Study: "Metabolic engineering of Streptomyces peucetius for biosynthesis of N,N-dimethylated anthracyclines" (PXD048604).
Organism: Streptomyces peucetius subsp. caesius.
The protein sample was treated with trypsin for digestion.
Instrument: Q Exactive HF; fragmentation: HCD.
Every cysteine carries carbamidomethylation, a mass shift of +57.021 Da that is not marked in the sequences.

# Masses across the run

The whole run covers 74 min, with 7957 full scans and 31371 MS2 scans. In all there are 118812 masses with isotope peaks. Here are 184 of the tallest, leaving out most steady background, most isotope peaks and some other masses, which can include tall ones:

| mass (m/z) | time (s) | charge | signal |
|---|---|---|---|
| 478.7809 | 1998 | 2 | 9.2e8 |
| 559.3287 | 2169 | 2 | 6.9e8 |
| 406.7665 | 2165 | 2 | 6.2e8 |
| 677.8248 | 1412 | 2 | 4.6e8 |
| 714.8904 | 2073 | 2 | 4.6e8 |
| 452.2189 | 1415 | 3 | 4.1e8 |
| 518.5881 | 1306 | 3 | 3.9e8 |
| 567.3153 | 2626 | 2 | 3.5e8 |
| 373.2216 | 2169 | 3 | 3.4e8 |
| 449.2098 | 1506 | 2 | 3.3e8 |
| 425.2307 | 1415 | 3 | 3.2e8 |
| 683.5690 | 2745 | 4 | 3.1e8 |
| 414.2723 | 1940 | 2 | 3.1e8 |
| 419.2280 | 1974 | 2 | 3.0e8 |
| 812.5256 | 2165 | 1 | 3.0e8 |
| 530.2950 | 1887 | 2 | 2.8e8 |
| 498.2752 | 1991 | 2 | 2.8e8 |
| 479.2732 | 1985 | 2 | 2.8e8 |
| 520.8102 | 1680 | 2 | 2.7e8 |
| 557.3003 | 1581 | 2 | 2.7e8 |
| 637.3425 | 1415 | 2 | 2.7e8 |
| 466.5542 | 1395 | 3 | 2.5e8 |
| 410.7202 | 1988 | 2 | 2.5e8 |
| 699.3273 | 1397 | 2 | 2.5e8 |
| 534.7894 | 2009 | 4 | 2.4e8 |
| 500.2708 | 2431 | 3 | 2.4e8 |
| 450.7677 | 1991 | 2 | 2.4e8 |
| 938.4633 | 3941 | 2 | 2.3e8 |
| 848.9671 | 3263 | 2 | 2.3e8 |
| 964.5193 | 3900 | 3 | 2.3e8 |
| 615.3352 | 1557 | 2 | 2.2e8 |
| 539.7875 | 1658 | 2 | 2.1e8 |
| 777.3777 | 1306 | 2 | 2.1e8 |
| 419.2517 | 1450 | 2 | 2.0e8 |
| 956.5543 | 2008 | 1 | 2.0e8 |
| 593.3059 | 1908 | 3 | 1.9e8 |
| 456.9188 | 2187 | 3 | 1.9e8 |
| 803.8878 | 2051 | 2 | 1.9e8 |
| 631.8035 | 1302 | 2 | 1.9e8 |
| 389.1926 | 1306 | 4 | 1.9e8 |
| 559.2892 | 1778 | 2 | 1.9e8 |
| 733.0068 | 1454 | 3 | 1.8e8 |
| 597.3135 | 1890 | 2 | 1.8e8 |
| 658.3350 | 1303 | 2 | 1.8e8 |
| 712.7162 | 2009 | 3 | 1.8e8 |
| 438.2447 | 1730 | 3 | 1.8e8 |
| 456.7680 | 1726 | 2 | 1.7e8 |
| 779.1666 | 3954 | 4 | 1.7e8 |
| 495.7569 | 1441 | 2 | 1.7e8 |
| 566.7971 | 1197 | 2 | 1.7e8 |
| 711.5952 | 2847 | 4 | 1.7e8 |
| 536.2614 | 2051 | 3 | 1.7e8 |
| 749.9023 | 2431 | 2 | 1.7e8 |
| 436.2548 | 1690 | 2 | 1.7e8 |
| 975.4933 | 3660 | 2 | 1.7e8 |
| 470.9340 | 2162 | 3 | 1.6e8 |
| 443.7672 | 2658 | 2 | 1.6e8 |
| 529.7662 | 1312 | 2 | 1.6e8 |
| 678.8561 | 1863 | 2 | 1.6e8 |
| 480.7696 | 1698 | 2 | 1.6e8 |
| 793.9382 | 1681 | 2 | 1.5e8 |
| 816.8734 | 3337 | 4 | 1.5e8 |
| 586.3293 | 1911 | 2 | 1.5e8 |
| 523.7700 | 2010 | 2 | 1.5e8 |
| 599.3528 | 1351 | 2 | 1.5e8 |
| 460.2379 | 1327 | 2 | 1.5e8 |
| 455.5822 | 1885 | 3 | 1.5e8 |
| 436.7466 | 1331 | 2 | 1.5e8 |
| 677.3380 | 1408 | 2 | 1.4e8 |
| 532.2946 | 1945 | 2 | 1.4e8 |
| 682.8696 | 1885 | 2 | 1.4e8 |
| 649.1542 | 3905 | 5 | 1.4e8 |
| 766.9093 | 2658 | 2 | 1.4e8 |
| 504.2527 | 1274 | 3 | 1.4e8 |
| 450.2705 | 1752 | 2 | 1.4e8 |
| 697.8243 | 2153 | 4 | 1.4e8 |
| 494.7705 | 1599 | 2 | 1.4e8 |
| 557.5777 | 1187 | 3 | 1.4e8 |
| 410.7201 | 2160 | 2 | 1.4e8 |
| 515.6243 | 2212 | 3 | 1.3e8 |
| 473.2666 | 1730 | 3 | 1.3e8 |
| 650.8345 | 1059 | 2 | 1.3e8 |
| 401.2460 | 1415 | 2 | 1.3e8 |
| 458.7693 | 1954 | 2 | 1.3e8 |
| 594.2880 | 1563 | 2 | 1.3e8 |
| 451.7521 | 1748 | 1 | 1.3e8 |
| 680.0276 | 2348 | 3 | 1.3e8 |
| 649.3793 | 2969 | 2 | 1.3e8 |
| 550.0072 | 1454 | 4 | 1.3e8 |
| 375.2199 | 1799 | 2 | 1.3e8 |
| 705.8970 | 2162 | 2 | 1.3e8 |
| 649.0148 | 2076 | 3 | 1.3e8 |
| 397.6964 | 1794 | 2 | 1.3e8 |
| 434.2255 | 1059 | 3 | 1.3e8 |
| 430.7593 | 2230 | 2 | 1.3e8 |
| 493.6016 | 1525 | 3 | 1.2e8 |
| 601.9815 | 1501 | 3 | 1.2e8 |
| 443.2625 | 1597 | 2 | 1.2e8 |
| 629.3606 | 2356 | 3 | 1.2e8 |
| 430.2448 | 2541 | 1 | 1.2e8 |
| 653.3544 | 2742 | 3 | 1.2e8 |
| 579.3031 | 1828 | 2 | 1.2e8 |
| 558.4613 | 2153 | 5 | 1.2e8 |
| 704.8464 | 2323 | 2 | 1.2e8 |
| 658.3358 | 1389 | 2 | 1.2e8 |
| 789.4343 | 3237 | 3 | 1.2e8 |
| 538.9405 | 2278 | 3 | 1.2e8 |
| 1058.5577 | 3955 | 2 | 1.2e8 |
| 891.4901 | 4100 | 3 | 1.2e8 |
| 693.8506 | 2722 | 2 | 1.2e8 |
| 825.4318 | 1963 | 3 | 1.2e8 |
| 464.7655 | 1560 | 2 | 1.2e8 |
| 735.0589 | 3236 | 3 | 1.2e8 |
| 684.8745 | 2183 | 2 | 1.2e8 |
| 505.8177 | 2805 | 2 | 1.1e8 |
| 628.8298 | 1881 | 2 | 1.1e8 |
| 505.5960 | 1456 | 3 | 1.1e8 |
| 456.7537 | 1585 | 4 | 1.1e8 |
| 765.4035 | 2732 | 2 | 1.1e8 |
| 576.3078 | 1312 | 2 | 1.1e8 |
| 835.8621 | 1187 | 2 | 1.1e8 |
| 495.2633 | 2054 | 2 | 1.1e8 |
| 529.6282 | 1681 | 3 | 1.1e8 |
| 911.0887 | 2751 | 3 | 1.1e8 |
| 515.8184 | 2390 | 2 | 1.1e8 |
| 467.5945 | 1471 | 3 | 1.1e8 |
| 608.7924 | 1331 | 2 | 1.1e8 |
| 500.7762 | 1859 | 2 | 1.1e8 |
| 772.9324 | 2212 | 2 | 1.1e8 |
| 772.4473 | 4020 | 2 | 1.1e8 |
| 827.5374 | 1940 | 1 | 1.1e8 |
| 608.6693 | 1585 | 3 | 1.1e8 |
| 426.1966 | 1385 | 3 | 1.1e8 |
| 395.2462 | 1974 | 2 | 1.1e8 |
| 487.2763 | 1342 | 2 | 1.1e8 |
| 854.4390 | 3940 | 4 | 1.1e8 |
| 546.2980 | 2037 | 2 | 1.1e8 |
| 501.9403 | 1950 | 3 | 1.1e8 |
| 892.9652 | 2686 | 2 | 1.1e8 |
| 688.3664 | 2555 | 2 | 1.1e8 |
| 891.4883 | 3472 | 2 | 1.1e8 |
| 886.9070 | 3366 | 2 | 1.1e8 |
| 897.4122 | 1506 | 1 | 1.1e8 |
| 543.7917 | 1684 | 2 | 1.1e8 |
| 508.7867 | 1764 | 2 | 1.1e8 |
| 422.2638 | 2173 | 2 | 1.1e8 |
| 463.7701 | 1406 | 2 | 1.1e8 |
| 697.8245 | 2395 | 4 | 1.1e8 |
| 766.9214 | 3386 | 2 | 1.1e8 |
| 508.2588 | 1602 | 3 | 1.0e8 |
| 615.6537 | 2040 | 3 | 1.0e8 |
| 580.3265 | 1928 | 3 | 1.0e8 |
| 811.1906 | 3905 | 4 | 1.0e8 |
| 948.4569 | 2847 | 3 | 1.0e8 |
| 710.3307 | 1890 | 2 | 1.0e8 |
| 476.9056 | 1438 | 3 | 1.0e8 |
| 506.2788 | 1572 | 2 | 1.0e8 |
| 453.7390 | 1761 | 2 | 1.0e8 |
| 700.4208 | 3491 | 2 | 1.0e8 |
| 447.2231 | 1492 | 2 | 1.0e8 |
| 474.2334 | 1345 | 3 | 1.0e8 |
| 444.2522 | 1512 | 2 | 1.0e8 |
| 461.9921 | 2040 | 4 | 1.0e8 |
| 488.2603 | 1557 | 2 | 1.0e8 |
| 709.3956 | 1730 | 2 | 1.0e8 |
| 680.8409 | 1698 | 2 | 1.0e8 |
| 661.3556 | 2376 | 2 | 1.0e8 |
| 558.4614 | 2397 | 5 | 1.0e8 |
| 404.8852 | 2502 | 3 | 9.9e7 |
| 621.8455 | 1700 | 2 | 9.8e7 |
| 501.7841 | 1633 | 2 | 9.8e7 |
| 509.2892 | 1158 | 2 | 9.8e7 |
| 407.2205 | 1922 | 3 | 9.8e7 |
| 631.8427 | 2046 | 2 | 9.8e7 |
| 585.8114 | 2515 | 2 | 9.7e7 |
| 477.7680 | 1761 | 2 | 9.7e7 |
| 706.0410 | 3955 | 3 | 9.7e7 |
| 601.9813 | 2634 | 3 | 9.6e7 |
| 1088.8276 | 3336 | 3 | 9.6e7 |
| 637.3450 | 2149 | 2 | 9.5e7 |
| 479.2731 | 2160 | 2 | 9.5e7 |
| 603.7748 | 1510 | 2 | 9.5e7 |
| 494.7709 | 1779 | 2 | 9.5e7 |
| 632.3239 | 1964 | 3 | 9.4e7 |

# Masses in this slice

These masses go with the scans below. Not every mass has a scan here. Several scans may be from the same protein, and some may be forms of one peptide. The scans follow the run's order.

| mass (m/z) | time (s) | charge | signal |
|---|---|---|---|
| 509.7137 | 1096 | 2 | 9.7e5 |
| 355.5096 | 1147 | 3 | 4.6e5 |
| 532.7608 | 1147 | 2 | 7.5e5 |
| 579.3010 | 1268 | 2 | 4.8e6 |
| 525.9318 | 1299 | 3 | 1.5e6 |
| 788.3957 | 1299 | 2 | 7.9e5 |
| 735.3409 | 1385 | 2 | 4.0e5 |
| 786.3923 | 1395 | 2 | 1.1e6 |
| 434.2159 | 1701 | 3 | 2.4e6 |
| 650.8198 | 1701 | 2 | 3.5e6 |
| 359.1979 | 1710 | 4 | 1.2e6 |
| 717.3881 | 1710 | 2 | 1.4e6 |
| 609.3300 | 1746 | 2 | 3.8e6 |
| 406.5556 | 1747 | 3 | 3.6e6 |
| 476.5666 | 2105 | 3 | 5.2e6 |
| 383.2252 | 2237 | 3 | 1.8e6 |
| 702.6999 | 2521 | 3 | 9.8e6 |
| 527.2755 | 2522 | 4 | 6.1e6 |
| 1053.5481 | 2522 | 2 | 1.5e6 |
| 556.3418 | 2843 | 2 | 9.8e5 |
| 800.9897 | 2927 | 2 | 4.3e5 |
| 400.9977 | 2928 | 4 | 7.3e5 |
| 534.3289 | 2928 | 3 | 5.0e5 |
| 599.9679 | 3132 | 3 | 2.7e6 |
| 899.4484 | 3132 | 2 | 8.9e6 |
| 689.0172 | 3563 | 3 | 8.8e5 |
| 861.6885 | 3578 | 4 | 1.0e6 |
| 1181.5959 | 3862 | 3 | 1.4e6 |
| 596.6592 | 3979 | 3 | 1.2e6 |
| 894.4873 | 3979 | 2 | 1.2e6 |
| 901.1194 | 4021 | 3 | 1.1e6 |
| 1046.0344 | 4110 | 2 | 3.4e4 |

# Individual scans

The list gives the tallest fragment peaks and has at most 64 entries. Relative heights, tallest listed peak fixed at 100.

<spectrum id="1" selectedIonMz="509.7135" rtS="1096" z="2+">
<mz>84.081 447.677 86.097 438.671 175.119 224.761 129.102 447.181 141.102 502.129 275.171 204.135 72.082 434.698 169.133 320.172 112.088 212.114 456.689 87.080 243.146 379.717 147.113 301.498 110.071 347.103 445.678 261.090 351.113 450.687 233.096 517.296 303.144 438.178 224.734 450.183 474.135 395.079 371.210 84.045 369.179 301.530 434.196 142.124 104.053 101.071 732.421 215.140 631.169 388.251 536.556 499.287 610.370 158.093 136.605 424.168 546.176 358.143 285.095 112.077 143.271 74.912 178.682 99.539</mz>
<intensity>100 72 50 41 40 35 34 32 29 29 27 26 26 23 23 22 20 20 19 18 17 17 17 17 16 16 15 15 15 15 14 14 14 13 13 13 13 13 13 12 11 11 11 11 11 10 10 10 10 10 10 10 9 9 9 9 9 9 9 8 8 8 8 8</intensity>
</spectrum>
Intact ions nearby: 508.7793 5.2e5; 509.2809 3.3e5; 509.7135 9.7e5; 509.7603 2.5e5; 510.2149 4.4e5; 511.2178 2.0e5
Sequences that fit: unassigned

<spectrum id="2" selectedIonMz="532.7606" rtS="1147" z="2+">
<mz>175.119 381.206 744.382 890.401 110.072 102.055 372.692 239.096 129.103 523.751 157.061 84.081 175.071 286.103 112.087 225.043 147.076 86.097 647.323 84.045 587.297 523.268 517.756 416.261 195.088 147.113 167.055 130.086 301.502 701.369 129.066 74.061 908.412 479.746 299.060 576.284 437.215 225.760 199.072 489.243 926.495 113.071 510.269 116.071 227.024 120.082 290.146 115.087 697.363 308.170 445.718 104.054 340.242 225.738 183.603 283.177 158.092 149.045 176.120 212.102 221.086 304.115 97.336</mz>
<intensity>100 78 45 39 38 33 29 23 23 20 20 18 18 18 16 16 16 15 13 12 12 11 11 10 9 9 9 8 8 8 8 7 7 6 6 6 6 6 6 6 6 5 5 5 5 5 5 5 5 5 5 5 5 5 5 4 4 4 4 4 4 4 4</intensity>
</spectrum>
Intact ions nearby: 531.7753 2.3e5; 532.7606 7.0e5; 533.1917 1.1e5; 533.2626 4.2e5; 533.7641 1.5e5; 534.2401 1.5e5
Sequences that fit:
1. SSEPARFDR (highly likely, 90%)
From: Probable M18 family aminopeptidase 2 (apeB, A0ABY6IBN5)
Assigned peaks:
ion	m/z
y1	175.12
y2	290.15
y3	437.22
y6++	381.21
y8++	489.24
b2	175.07
b3	304.12
b8	890.40
y1-NH3	158.09
y4-NH3	576.28
y5-NH3	647.32
y6-NH3	744.38
y6-NH3++	372.69
b2-H2O	157.06
b3-H2O	286.10
a2	147.08
parent-H2O++	523.75
internal PARFD	587.30
imm E-H2O	84.05
imm E	102.06
imm R-NH3	112.09
imm F	120.08
y1 13C	176.12

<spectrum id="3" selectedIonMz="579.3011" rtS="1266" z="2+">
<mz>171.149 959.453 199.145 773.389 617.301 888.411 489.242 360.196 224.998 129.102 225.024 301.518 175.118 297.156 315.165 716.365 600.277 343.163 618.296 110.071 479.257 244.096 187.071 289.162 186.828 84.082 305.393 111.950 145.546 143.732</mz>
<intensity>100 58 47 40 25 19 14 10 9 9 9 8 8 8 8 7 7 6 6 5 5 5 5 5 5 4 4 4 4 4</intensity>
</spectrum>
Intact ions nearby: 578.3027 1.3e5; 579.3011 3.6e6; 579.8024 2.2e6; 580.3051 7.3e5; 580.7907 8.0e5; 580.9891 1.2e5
Sequences that fit:
1. VVADGVQEAGGR (almost certain, 99%)
Assigned peaks:
ion	m/z
y1	175.12
y3	289.16
y4	360.20
y5	489.24
y6	617.30
y7	716.37
y8	773.39
y9	888.41
y10	959.45
b2	199.15
y6-NH3	600.28
a2	171.15
internal AD	187.07
internal VADG	343.16

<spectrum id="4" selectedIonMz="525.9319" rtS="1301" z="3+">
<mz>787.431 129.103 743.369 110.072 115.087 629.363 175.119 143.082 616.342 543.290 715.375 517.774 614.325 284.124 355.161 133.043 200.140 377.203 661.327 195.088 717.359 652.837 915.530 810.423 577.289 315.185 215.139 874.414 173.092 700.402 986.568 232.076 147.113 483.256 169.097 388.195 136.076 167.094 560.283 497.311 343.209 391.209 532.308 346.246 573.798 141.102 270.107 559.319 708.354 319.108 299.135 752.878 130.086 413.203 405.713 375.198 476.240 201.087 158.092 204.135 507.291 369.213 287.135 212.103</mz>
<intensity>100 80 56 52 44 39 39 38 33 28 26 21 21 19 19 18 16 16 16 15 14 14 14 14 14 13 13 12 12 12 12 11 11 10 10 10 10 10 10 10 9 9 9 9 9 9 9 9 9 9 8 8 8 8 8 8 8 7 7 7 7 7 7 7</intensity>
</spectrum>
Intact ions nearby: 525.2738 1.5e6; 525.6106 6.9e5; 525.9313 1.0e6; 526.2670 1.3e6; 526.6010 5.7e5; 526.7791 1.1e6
Sequences that fit:
1. AAESACAKPLTTAER (almost certain, 99%)
Assigned peaks:
ion	m/z
y1	175.12
y3	375.20
y4	476.24
y5	577.29
y7	787.43
y8	915.53
y9	986.57
y10++	573.80
y12++	652.84
y13++	717.36
y14++	752.88
b2	143.08
y1-NH3	158.09
y2-NH3	287.14
y13-H2O++	708.35
a2	115.09
internal SAC	319.11
imm C(cam)	133.04

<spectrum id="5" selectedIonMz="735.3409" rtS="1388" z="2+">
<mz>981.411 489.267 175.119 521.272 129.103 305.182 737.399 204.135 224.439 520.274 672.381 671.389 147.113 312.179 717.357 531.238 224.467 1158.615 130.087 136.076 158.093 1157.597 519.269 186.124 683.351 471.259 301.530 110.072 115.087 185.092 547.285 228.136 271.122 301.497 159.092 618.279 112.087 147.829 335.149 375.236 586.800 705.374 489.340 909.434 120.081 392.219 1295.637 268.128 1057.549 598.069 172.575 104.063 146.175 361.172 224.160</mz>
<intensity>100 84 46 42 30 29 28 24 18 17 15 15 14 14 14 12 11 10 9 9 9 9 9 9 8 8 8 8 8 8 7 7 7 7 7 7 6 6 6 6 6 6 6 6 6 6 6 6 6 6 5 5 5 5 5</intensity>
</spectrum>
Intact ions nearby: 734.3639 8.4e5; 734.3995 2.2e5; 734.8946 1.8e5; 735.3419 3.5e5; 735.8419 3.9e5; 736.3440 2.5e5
Sequences that fit:
1. MRQDSFTDPSTGK (almost certain, 99%)
Assigned peaks:
ion	m/z
y1	147.11
y2	204.14
y3	305.18
y4	392.22
y5	489.27
b4	531.24
b8	981.41
y1-H2O	129.10
y1-NH3	130.09
y2-H2O	186.12
y5-H2O	471.26
b2-NH3	271.12
imm R-NH3	112.09
imm F	120.08

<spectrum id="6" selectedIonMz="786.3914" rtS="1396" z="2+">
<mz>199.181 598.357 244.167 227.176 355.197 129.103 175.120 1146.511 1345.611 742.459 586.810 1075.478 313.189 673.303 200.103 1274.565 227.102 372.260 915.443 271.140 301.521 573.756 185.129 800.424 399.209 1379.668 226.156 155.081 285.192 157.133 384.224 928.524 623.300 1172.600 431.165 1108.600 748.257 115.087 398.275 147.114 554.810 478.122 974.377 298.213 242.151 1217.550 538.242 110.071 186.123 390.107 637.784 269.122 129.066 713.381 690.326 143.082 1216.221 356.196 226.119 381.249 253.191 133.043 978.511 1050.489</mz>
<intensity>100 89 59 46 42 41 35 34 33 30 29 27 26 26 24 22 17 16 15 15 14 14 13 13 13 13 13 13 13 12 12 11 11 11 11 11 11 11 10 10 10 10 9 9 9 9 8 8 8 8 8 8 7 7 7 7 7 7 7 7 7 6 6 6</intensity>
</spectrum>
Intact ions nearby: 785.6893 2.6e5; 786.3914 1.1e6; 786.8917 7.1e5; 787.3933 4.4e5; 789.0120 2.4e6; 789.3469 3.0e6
Sequences that fit:
1. LIAGAACDSDPEKPK (almost certain, 99%)
Assigned peaks:
ion	m/z
y1	147.11
y2	244.17
y3	372.26
y5	598.36
y6	713.38
y7	800.42
y8	915.44
y9	1075.48
y9++	538.24
y10	1146.51
y10++	573.76
y11	1217.55
y12	1274.57
y12++	637.78
y13	1345.61
y13++	673.30
b2	227.18
b3	298.21
y1-H2O	129.10
y2-H2O	226.16
a2	199.18
internal AA-CO	115.09
internal AG	129.07
internal AA	143.08
internal IA-CO	157.13
internal IA	185.13
internal AGA	200.10
internal PE	227.10
internal IAG	242.15
internal AGAA	271.14
internal IAGA	313.19
internal PEK	355.20
internal CDSD	478.12
imm C(cam)	133.04

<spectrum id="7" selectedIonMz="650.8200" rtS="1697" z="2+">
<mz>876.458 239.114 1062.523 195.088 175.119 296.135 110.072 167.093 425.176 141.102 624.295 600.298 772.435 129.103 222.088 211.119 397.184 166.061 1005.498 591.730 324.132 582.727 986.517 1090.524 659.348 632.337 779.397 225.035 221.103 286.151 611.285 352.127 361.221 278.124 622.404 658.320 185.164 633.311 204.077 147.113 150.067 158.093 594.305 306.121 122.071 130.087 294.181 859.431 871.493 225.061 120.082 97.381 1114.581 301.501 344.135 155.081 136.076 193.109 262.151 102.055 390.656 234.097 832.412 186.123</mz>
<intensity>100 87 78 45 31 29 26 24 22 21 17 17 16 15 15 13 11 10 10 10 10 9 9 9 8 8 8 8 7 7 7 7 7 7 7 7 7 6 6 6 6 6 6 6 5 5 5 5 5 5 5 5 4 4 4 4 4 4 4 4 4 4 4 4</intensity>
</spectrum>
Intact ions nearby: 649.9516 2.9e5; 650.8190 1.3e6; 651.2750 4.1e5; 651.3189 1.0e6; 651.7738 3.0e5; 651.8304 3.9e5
Sequences that fit:
1. THGEPFAAEVSR (almost certain, 99%)
Assigned peaks:
ion	m/z
y1	175.12
y2	262.15
y3	361.22
y6	632.34
y8	876.46
y9	1005.50
y10	1062.52
y11++	600.30
b2	239.11
b3	296.14
b4	425.18
y1-NH3	158.09
y8-NH3	859.43
b2-H2O	221.10
b3-H2O	278.12
b8-H2O++	397.18
a2	211.12
internal HG-CO	167.09
internal HG	195.09
internal HGE-H2O	306.12
internal HGE	324.13
imm E	102.06
imm H	110.07
imm F	120.08

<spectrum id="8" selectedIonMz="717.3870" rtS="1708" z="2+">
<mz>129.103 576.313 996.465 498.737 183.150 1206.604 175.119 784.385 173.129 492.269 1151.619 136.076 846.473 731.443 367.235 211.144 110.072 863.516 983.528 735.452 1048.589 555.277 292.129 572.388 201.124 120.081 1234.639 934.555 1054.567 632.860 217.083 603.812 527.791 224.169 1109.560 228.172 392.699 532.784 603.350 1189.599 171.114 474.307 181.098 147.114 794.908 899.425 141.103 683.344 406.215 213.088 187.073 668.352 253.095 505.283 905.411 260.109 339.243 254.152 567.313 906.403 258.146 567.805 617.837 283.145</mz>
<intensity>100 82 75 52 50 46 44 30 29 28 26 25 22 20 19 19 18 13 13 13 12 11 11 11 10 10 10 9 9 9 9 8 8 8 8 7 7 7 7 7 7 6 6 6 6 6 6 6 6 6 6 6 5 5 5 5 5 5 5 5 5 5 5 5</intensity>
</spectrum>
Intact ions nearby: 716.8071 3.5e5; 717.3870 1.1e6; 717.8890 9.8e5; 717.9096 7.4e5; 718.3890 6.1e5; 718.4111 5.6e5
Sequences that fit:
1. VKPLPDTGAHGWR (almost certain, 99%)
From: Probable M18 family aminopeptidase 2 (apeB, A0ABY6IBN5)
Assigned peaks:
ion	m/z
y1	175.12
y4	555.28
y6	683.34
y7	784.39
y7++	392.70
y8	899.43
y9	996.47
y9++	498.74
y10	1109.56
y11	1206.60
y11++	603.81
b2	228.17
b2-NH3	211.14
internal KPL	339.24
imm H	110.07
Likely interfering peptide: LGLPAHDKEVTVR, 2+, precursor 717.91. Ions: b2 171.11, y4 474.31, y5 603.35, y6 731.44, y7 846.47, y8 983.53, y9 1054.57, y10 1151.62

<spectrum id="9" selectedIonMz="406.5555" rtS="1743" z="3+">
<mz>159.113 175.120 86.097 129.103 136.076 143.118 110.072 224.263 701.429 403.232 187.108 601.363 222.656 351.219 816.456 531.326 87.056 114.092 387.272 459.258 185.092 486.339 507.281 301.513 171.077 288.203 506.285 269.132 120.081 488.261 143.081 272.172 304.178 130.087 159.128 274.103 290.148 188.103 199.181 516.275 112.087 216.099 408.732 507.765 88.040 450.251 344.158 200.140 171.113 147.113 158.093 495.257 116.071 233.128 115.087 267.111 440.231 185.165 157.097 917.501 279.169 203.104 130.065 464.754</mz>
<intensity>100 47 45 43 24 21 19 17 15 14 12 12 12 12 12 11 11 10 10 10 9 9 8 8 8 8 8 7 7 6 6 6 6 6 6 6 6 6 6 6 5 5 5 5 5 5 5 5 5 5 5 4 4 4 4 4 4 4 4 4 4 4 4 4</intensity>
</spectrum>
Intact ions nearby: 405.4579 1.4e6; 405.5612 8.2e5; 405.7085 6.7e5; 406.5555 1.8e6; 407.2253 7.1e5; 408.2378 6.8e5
Sequences that fit:
1. SVNTDGLKLDR (almost certain, 99%)
From: Probable M18 family aminopeptidase 2 (apeB, A0ABY6IBN5)
Assigned peaks:
ion	m/z
y1	175.12
y2	290.15
y3	403.23
y4	531.33
y6	701.43
y6++	351.22
y7	816.46
y7++	408.73
y8	917.50
y8++	459.26
y9++	516.28
b2	187.11
b9++	464.75
y1-NH3	158.09
y8-H2O++	450.25
y9-H2O++	507.28
y9-NH3++	507.77
a2	159.11
internal GL-CO	143.12
internal GL	171.11
internal NT-CO	188.10
internal NT	216.10
internal TDG	274.10
imm L/I	86.10
imm N	87.06
imm D	88.04
imm R-NH3	112.09
Likely interfering peptide: RFPSKDVLVR, 3+, precursor 406.24. Ions: b2 304.18, y3 387.27, y4 486.34, b4 488.26, y5 601.36

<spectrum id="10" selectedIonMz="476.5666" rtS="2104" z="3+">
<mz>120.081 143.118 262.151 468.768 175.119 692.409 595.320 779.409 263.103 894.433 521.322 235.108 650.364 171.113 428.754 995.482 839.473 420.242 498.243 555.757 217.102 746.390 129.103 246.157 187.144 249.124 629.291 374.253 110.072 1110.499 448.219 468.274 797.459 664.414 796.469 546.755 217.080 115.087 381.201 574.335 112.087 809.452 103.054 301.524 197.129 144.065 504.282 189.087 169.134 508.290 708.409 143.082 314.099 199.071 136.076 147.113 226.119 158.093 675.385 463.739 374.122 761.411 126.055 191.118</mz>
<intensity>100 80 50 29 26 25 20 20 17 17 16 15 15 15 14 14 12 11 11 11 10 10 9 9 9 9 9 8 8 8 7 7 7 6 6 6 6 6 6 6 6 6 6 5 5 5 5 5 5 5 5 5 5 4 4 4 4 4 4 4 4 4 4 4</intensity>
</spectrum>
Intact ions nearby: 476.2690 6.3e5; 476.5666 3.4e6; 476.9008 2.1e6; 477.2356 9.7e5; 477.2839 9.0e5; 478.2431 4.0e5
Sequences that fit: no reliable match

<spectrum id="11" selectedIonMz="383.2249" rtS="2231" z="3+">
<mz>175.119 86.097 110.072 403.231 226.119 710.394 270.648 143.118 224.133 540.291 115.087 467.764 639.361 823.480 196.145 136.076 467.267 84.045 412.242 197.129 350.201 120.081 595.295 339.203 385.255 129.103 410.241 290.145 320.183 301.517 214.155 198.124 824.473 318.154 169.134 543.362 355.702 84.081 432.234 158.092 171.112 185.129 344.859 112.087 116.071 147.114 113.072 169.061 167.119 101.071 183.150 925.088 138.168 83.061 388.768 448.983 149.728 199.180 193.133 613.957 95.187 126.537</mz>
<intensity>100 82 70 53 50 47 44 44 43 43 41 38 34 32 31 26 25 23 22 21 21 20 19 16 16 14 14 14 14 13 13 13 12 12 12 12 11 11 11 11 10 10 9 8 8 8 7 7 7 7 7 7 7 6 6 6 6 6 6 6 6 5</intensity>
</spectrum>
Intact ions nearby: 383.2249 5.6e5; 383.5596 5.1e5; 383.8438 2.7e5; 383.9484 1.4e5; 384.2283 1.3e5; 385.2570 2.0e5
Sequences that fit:
1. VPQLAVHLDR (almost certain, 99%)
From: Probable M18 family aminopeptidase 2 (apeB, A0ABY6IBN5)
Assigned peaks:
ion	m/z
y1	175.12
y2	290.15
y3	403.23
y4	540.29
y4++	270.65
y5	639.36
y5++	320.18
y6	710.39
y6++	355.70
y7	823.48
y7++	412.24
y9+++	350.20
b2	197.13
y1-NH3	158.09
y8-H2O++	467.27
y8-NH3++	467.76
a2	169.13
internal AV-CO	143.12
internal AV	171.11
internal LA	185.13
internal PQ-CO	198.12
internal PQ	226.12
internal PQL	339.20
internal PQLA	410.24
imm Q-NH3	84.05
imm L/I	86.10
imm Q	101.07
imm H	110.07
imm R-NH3	112.09

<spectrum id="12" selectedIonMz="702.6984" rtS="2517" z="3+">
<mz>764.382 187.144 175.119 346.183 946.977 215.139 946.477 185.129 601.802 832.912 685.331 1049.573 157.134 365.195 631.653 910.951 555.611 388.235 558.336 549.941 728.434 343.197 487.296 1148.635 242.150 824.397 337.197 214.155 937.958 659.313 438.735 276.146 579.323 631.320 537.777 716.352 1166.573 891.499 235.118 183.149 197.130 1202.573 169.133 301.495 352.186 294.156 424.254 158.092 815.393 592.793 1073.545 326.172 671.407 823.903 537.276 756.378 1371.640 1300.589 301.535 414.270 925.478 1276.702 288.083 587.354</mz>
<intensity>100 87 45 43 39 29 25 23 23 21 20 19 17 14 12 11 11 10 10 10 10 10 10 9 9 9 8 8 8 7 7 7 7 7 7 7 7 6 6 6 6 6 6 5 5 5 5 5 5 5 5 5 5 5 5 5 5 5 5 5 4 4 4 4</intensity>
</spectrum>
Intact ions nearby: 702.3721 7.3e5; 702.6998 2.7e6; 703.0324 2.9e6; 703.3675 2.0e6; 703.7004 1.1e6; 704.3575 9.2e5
Sequences that fit:
1. TIAGVHPIDEGAIEWEGRR (almost certain, 99%)
Assigned peaks:
ion	m/z
y1	175.12
y3	388.24
y5++	352.19
y9	1073.55
y9++	537.28
y10	1202.57
y10++	601.80
y11++	659.31
y13++	764.38
y14++	832.91
y16++	910.95
y17++	946.48
y17+++	631.32
b2	215.14
b4	343.20
b6	579.32
y1-NH3	158.09
y6-NH3	815.39
y10-H2O++	592.79
y11-NH3	1300.59
y14-H2O++	823.90
y14-NH3++	824.40
y17-NH3++	937.96
b2-H2O	197.13
b5-H2O	424.25
a2	187.14
internal IA-CO	157.13
internal IA	185.13
internal HP	235.12
internal IAG	242.15
internal GVH	294.16
internal PID	326.17
internal AGVH	365.20
y17+++ 13C	631.65
y17++ 13C	946.98

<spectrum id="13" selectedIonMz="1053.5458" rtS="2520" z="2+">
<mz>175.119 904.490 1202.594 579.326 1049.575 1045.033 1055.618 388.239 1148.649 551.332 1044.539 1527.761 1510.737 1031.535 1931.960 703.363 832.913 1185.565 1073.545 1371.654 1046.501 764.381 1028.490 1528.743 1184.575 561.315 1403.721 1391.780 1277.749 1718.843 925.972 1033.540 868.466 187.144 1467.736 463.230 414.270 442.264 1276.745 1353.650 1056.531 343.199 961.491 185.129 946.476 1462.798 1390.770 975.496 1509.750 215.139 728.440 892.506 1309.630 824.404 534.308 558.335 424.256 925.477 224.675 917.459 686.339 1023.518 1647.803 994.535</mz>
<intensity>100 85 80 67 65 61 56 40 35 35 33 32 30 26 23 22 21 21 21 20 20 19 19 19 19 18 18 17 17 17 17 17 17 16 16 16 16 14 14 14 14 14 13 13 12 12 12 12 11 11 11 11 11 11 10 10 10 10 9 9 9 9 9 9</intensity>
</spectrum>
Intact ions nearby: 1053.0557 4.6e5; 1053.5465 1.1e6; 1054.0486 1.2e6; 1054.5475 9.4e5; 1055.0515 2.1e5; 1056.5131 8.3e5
The same neutral mass as scan 12, in a different charge state and at about the same time. The peaks in common include that scan's b6, y1, y3, y9, y10, y13++, y14++ and y17++.
Sequences that fit:
1. TIAGVHPIDEGAIEWEGRR (almost certain, 99%)
Assigned peaks:
ion	m/z
y1	175.12
y3	388.24
y5	703.36
y9	1073.55
y10	1202.59
y13	1527.76
y13++	764.38
y14++	832.91
y17++	946.48
b2	215.14
b4	343.20
b5	442.26
b6	579.33
b9	904.49
b10	1033.54
b14	1403.72
b16	1718.84
b18	1931.96
y5-NH3	686.34
y9-NH3	1056.53
y10-H2O	1184.58
y10-NH3	1185.57
y13-H2O	1509.75
y13-NH3	1510.74
y14-NH3	1647.80
y14-NH3++	824.40
b5-H2O	424.26
b6-H2O	561.32
a2	187.14
a5	414.27
a6	551.33
parent-H2O++	1044.54
parent-NH3++	1045.03
internal IA	185.13
internal HPID	463.23

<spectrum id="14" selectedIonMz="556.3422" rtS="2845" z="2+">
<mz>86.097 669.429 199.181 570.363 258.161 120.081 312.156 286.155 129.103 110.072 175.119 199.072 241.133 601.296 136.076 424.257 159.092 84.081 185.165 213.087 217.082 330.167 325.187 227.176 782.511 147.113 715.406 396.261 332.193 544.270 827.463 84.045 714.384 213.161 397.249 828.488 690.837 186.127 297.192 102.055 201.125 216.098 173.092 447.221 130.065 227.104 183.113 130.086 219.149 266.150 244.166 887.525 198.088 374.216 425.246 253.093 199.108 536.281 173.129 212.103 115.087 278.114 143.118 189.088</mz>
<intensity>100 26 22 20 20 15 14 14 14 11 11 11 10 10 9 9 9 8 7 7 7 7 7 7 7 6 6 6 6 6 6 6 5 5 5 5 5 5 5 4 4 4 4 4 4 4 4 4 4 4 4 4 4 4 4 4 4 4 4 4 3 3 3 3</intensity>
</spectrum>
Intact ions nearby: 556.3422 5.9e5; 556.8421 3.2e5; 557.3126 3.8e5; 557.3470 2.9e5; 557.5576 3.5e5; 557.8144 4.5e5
Sequences that fit:
1. ESLIVGGPLVK (almost certain, 99%)
From: 1-deoxy-D-xylulose 5-phosphate reductoisomerase (dxr, A0ABY6ICJ2)
Assigned peaks:
ion	m/z
y1	147.11
y6	570.36
y7	669.43
y8	782.51
b2	217.08
b3	330.17
y1-H2O	129.10
y1-NH3	130.09
b2-H2O	199.07
b3-H2O	312.16
a1	102.06
a2	189.09
internal GGP	212.10
internal GGPL	325.19
imm E-H2O	84.05
imm K-NH3	84.08
imm L/I	86.10

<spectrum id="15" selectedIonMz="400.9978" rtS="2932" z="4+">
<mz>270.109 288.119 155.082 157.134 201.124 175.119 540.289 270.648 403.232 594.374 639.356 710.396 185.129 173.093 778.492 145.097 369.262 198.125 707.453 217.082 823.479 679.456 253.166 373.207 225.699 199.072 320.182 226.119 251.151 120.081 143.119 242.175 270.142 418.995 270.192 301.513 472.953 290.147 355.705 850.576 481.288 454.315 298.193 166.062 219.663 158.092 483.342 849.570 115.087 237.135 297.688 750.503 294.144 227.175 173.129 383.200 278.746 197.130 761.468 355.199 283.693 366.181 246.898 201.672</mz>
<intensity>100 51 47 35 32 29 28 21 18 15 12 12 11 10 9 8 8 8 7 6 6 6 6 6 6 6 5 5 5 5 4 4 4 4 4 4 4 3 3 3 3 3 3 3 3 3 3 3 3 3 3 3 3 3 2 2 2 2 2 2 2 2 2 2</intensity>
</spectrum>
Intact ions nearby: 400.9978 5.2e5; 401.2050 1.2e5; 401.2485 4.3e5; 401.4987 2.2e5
Relative to scan 11, this peptide measures about 453.31 Da heavier. Shared peaks include scan 11's y3, y4, y4++, y5, y5++, y6, y6++ and y7.
Sequences that fit:
1. ALLRVPQLAVHLDR (almost certain, 99%)
From: Probable M18 family aminopeptidase 2 (apeB, A0ABY6IBN5)
Assigned peaks:
ion	m/z
y1	175.12
y2	290.15
y3	403.23
y4	540.29
y4++	270.65
y5	639.36
y5++	320.18
y6	710.40
y6++	355.71
y7	823.48
y12+++	472.95
b2	185.13
b4	454.32
b7	778.49
y1-NH3	158.09
b7-NH3	761.47
a2	157.13
a7	750.50
internal LRV	369.26
internal RVPQ	481.29

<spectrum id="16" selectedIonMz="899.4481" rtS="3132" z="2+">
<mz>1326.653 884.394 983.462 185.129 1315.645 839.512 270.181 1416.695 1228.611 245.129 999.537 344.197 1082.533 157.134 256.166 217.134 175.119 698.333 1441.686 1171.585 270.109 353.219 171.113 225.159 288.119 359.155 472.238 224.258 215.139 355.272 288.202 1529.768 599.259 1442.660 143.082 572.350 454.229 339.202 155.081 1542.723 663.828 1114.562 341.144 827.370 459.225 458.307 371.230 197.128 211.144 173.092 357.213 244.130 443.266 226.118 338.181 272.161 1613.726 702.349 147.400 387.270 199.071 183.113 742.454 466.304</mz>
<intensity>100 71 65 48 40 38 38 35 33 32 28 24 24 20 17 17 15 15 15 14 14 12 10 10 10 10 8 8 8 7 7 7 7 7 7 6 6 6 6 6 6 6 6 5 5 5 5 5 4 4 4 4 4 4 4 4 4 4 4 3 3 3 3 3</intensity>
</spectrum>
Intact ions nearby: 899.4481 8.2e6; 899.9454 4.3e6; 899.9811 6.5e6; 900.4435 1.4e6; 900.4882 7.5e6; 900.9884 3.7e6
Sequences that fit:
1. IAATDPFVVGEVCTYR (almost certain, 99%)
Assigned peaks:
ion	m/z
y1	175.12
y2	338.18
y4	599.26
y5	698.33
y6	827.37
y7	884.39
y8	983.46
y9	1082.53
y11	1326.65
y11++	663.83
y12	1441.69
y13	1542.72
b2	185.13
b3	256.17
b4	357.21
b5	472.24
b4-H2O	339.20
b5-H2O	454.23
a2	157.13
internal AA	143.08
internal AT-H2O	155.08
internal AT	173.09
internal PF-CO	217.13
internal AAT-H2O	226.12
internal AAT	244.13
internal PF	245.13
internal ATD-H2O	270.11
internal ATD	288.12
internal PFV	344.20
internal AATD	359.16
internal PFVV	443.27
internal DPFV	459.23
Likely interfering peptide: IGVLTSGGDCPGLNAVIR, 2+, precursor 899.98. Ions: b2 171.11, b3 270.18, y2 288.20, y3 387.27, y4 458.31, y5 572.35, y7 742.45, y8 839.51, y9 999.54, y10 1114.56, y11 1171.59, y12 1228.61, y13 1315.65, y14 1416.70, y15 1529.77

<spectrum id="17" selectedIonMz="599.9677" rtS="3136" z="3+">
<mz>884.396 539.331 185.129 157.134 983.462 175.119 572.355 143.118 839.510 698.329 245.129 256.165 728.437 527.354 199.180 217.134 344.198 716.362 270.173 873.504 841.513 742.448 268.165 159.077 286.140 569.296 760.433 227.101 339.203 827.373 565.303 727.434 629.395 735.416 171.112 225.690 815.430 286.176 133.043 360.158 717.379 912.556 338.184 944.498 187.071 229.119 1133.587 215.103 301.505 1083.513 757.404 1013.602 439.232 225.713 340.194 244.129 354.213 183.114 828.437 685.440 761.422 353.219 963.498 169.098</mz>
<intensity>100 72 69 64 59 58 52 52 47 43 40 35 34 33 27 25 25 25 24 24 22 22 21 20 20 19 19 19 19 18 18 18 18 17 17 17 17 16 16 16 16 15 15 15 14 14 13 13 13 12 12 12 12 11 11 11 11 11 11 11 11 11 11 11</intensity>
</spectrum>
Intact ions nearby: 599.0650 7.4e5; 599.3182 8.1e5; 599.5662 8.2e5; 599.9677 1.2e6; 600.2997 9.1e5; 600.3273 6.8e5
The same neutral mass as scan 16, at another charge and at about the same time. Recurring here: scan 16's b2, b3, y1, y2, y5, y6, y7 and y8.
Sequences that fit:
1. IAATDPFVVGEVCTYR (almost certain, 99%)
Assigned peaks:
ion	m/z
y1	175.12
y2	338.18
y3	439.23
y5	698.33
y6	827.37
y7	884.40
y8	983.46
b2	185.13
b3	256.17
b6	569.30
b7	716.36
b8	815.43
b4-H2O	339.20
a2	157.13
internal AAT	244.13
internal VGE	286.14
internal PFV	344.20
internal DPF	360.16
imm C(cam)	133.04

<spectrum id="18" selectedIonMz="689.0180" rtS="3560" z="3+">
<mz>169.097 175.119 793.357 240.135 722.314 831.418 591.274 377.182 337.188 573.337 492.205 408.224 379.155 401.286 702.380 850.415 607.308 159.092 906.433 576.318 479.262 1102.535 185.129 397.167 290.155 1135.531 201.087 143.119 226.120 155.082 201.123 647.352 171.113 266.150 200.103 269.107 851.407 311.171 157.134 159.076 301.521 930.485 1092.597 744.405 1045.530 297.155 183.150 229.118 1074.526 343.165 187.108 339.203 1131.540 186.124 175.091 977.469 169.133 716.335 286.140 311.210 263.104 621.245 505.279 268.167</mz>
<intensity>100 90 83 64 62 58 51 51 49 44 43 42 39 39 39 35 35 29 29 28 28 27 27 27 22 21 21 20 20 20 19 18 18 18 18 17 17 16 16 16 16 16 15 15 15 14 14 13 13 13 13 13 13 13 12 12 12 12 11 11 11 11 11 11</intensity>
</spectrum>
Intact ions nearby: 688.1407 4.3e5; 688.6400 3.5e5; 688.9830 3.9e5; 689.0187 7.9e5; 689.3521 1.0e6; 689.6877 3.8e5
Sequences that fit:
1. HMQPIWGLGDVEEGDLIR (highly likely, 90%)
From: Probable M18 family aminopeptidase 2 (apeB, A0ABY6IBN5)
Assigned peaks:
ion	m/z
y1	175.12
y3	401.29
y5	573.34
y6	702.38
y7	831.42
y8	930.49
y9	1045.53
y10	1102.54
b2	269.11
b3	397.17
b5	607.31
b7	850.42
b10	1135.53
b3-H2O	379.16
internal LGD	286.14
internal QPI	339.20
internal GLGD	343.17
imm W	159.09

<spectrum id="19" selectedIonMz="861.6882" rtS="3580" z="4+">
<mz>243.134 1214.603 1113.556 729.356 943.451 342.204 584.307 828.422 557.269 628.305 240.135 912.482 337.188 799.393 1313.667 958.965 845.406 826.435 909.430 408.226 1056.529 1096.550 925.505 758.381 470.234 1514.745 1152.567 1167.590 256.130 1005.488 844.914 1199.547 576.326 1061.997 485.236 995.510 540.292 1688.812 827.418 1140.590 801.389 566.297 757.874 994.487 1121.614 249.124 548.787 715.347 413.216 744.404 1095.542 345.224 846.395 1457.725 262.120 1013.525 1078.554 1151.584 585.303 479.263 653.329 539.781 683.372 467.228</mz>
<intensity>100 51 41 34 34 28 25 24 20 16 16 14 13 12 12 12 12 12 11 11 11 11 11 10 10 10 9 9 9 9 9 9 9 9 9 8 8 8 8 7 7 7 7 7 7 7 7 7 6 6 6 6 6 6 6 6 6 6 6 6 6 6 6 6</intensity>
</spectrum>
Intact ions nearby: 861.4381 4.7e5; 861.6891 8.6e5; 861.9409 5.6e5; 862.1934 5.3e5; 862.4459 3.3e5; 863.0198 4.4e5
Sequences that fit:
1. LEVPASGTAVSQLTTAVESSGGSVTGLDVTASGHEK via the M+1 peak (almost certain, 99%)
Assigned peaks:
ion	m/z
y3	413.22
y4	470.23
y5	557.27
y6	628.31
y7	729.36
y8	828.42
y9	943.45
y10	1056.53
y11	1113.56
y12	1214.60
y13	1313.67
y15	1457.73
y16	1514.75
y16++	757.87
y17++	801.39
y18	1688.81
y18++	844.91
y19++	909.43
y20++	958.97
y21++	994.49
y23++	1095.54
b2	243.13
b3	342.20
b9	826.44
b10	925.51
b12	1140.59
internal PAS	256.13
internal PASGTA	485.24
y16++ 13C	758.38

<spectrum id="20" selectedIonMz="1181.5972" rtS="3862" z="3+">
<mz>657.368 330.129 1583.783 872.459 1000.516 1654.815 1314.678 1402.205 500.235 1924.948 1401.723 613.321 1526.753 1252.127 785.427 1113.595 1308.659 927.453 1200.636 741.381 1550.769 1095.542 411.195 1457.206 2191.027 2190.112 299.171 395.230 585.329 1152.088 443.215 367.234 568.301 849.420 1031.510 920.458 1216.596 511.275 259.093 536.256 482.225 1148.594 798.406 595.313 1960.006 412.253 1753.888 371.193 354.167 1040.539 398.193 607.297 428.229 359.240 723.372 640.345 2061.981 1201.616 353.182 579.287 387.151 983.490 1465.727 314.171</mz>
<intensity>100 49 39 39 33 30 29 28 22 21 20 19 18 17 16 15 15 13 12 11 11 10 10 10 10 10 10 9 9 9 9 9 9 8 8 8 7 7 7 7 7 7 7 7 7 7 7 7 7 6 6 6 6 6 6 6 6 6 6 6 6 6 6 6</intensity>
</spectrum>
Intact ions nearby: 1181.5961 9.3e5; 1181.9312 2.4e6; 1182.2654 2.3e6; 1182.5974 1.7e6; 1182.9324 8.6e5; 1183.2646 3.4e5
Sequences that fit:
1. AEELGLQWIAEIGAHGNVAGPDNSLQSQPSNAIR (almost certain, 99%)
Assigned peaks:
ion	m/z
y3	359.24
y6	657.37
y7	785.43
y8	872.46
y9	1000.52
y10	1113.60
y11	1200.64
y12	1314.68
y14	1526.75
y15	1583.78
y16	1654.82
y17	1753.89
y19	1924.95
y20	2061.98
y20++	1031.51
y22++	1095.54
y23++	1152.09
y24++	1216.60
y25++	1252.13
y26++	1308.66
y28++	1465.73
y30++	1550.77
b3	330.13
b4	443.22
b5	500.24
b6	613.32
b7	741.38
b8	927.45
b9	1040.54
b19	1960.01
y6-NH3	640.35
y9-NH3	983.49
y28-NH3++	1457.21
b5-H2O	482.23
b6-H2O	595.31
b7-H2O	723.37
a6	585.33
internal EE	259.09
internal GLQ	299.17
internal IAE	314.17
internal AEIG	371.19
internal LGLQ	412.25
internal LQW	428.23

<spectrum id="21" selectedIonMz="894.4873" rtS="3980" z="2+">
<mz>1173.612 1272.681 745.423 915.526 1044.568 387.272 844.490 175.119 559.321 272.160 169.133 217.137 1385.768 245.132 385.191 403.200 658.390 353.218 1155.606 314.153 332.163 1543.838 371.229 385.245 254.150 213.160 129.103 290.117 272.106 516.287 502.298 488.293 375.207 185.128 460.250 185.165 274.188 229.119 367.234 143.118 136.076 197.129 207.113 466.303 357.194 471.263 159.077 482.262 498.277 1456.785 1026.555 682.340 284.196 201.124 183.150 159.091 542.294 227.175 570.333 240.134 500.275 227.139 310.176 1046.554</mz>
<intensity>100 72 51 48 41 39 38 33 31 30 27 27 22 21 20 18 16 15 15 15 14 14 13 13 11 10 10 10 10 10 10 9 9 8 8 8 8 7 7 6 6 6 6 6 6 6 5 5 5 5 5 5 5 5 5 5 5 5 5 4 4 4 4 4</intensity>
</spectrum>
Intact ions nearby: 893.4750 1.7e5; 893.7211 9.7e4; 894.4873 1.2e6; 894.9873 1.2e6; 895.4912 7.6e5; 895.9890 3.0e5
Sequences that fit:
1. LMSALVEEAVSVGDLVR (almost certain, 99%)
From: TrkA family potassium uptake protein (OGH68_28045, A0ABY6ID56)
Assigned peaks:
ion	m/z
y1	175.12
y2	274.19
y3	387.27
y4	502.30
y5	559.32
y6	658.39
y7	745.42
y8	844.49
y9	915.53
y10	1044.57
y11	1173.61
y12	1272.68
y13	1385.77
y15	1543.84
b2	245.13
b3	332.16
b4	403.20
b5	516.29
y5-NH3	542.29
y10-H2O	1026.56
y11-H2O	1155.61
b3-H2O	314.15
b4-H2O	385.19
b5-H2O	498.28
a2	217.14
a4	375.21
a5	488.29
internal SA	159.08
internal AL	185.13
internal LV-CO	185.17
internal VE-CO	201.12
internal LV	213.16
internal VE	229.12
internal SAL-H2O	254.15
internal MSA-H2O	272.11
internal SAL	272.16
internal ALV	284.20
internal MSA	290.12
internal SALV	371.23

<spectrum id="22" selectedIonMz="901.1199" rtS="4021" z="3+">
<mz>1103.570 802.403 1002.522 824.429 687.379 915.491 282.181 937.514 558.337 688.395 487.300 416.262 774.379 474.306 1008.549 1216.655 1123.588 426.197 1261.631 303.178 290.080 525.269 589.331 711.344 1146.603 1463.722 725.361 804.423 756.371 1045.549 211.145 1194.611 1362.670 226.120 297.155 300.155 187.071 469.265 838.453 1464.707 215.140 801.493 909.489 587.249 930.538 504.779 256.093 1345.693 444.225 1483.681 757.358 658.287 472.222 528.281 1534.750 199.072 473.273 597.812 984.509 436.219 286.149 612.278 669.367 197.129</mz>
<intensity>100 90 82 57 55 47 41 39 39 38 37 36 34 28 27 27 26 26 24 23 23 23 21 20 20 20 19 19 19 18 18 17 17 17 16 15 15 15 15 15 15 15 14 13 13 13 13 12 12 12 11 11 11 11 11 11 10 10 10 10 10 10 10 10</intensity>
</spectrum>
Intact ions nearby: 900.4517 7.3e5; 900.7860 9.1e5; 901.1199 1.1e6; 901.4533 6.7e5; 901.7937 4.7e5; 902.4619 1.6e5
Sequences that fit:
1. VPQAEWLLADACEITSLDEAALQR via the M+2 peak (almost certain, 98%)
From: TrkA family potassium uptake protein (OGH68_28045, A0ABY6ID56)
Assigned peaks:
ion	m/z
y2	303.18
y3	416.26
y4	487.30
y5	558.34
y6	687.38
y7	802.40
y8	915.49
y9	1002.52
y10	1103.57
y11	1216.66
y12	1345.69
b2	197.13
b5	525.27
b6	711.34
b7	824.43
b8	937.51
b9	1008.55
b10	1123.59
b11	1194.61
b13	1483.68
y2-NH3	286.15
y6-H2O	669.37
y9-H2O	984.51
internal AD	187.07
internal IT	215.14
internal PQ	226.12
internal CE	290.08
internal PQA	297.16
internal LAD	300.16
internal PQAE	426.20
internal PQAEW	612.28
internal PQAEWL	725.36

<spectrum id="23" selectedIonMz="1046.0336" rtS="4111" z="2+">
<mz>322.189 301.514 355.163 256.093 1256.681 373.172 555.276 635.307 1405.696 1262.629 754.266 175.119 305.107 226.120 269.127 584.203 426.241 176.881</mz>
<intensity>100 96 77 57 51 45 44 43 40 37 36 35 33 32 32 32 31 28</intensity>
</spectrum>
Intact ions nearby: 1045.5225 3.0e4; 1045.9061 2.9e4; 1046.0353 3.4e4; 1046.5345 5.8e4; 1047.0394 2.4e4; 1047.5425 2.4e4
Sequences that fit: none found

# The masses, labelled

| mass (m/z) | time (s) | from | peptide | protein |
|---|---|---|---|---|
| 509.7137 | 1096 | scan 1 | unlabelled | - |
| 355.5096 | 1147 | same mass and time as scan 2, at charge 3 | SSEPARFDR | apeB |
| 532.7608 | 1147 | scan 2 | SSEPARFDR | apeB |
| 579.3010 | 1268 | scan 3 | VVADGVQEAGGR | - |
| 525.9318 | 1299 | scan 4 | AAESACAKPLTTAER | - |
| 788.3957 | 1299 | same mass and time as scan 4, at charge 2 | AAESACAKPLTTAER | - |
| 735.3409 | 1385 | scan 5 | MRQDSFTDPSTGK | - |
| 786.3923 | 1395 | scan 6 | LIAGAACDSDPEKPK | - |
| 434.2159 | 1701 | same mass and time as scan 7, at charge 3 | THGEPFAAEVSR | - |
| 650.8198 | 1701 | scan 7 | THGEPFAAEVSR | - |
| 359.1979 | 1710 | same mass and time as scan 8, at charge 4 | VKPLPDTGAHGWR | apeB |
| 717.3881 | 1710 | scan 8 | VKPLPDTGAHGWR | apeB |
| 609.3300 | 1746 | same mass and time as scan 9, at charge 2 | SVNTDGLKLDR | apeB |
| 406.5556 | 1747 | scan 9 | SVNTDGLKLDR | apeB |
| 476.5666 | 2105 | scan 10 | unlabelled | - |
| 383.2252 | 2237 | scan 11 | VPQLAVHLDR | apeB |
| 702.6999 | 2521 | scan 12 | TIAGVHPIDEGAIEWEGRR | - |
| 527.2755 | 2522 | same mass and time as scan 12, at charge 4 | TIAGVHPIDEGAIEWEGRR | - |
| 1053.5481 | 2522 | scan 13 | TIAGVHPIDEGAIEWEGRR | - |
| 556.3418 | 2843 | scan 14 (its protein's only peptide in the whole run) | ESLIVGGPLVK | dxr (rests on one peptide) |
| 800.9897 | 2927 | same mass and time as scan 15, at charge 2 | ALLRVPQLAVHLDR | apeB |
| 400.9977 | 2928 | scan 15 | ALLRVPQLAVHLDR | apeB |
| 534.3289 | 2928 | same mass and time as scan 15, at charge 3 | ALLRVPQLAVHLDR | apeB |
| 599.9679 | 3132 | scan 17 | IAATDPFVVGEVCTYR | - |
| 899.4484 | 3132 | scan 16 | IAATDPFVVGEVCTYR | - |
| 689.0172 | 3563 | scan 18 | HMQPIWGLGDVEEGDLIR | apeB |
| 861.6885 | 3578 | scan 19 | LEVPASGTAVSQLTTAVESSGGSVTGLDVTASGHEK via the M+1 peak | - |
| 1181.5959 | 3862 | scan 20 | AEELGLQWIAEIGAHGNVAGPDNSLQSQPSNAIR | - |
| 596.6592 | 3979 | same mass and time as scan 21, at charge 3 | LMSALVEEAVSVGDLVR | TrkA family potassium uptake protein (A0ABY6ID56) |
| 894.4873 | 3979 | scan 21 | LMSALVEEAVSVGDLVR | TrkA family potassium uptake protein (A0ABY6ID56) |
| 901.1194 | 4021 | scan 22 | VPQAEWLLADACEITSLDEAALQR via the M+2 peak | TrkA family potassium uptake protein (A0ABY6ID56) |
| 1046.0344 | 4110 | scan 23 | unlabelled | - |

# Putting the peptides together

- Scans 2, 8, 9, 11, 15 and 18: 6 peptides of Probable M18 family aminopeptidase 2 (apeB, A0ABY6IBN5). These scans cover residues 2-10, 95-107, 148-172 and 175-192 of its 431 residues.
- Scans 21 and 22: 2 peptides of TrkA family potassium uptake protein (OGH68_28045, A0ABY6ID56). These scans cover residues 41-64 and 122-138 of its 227 residues.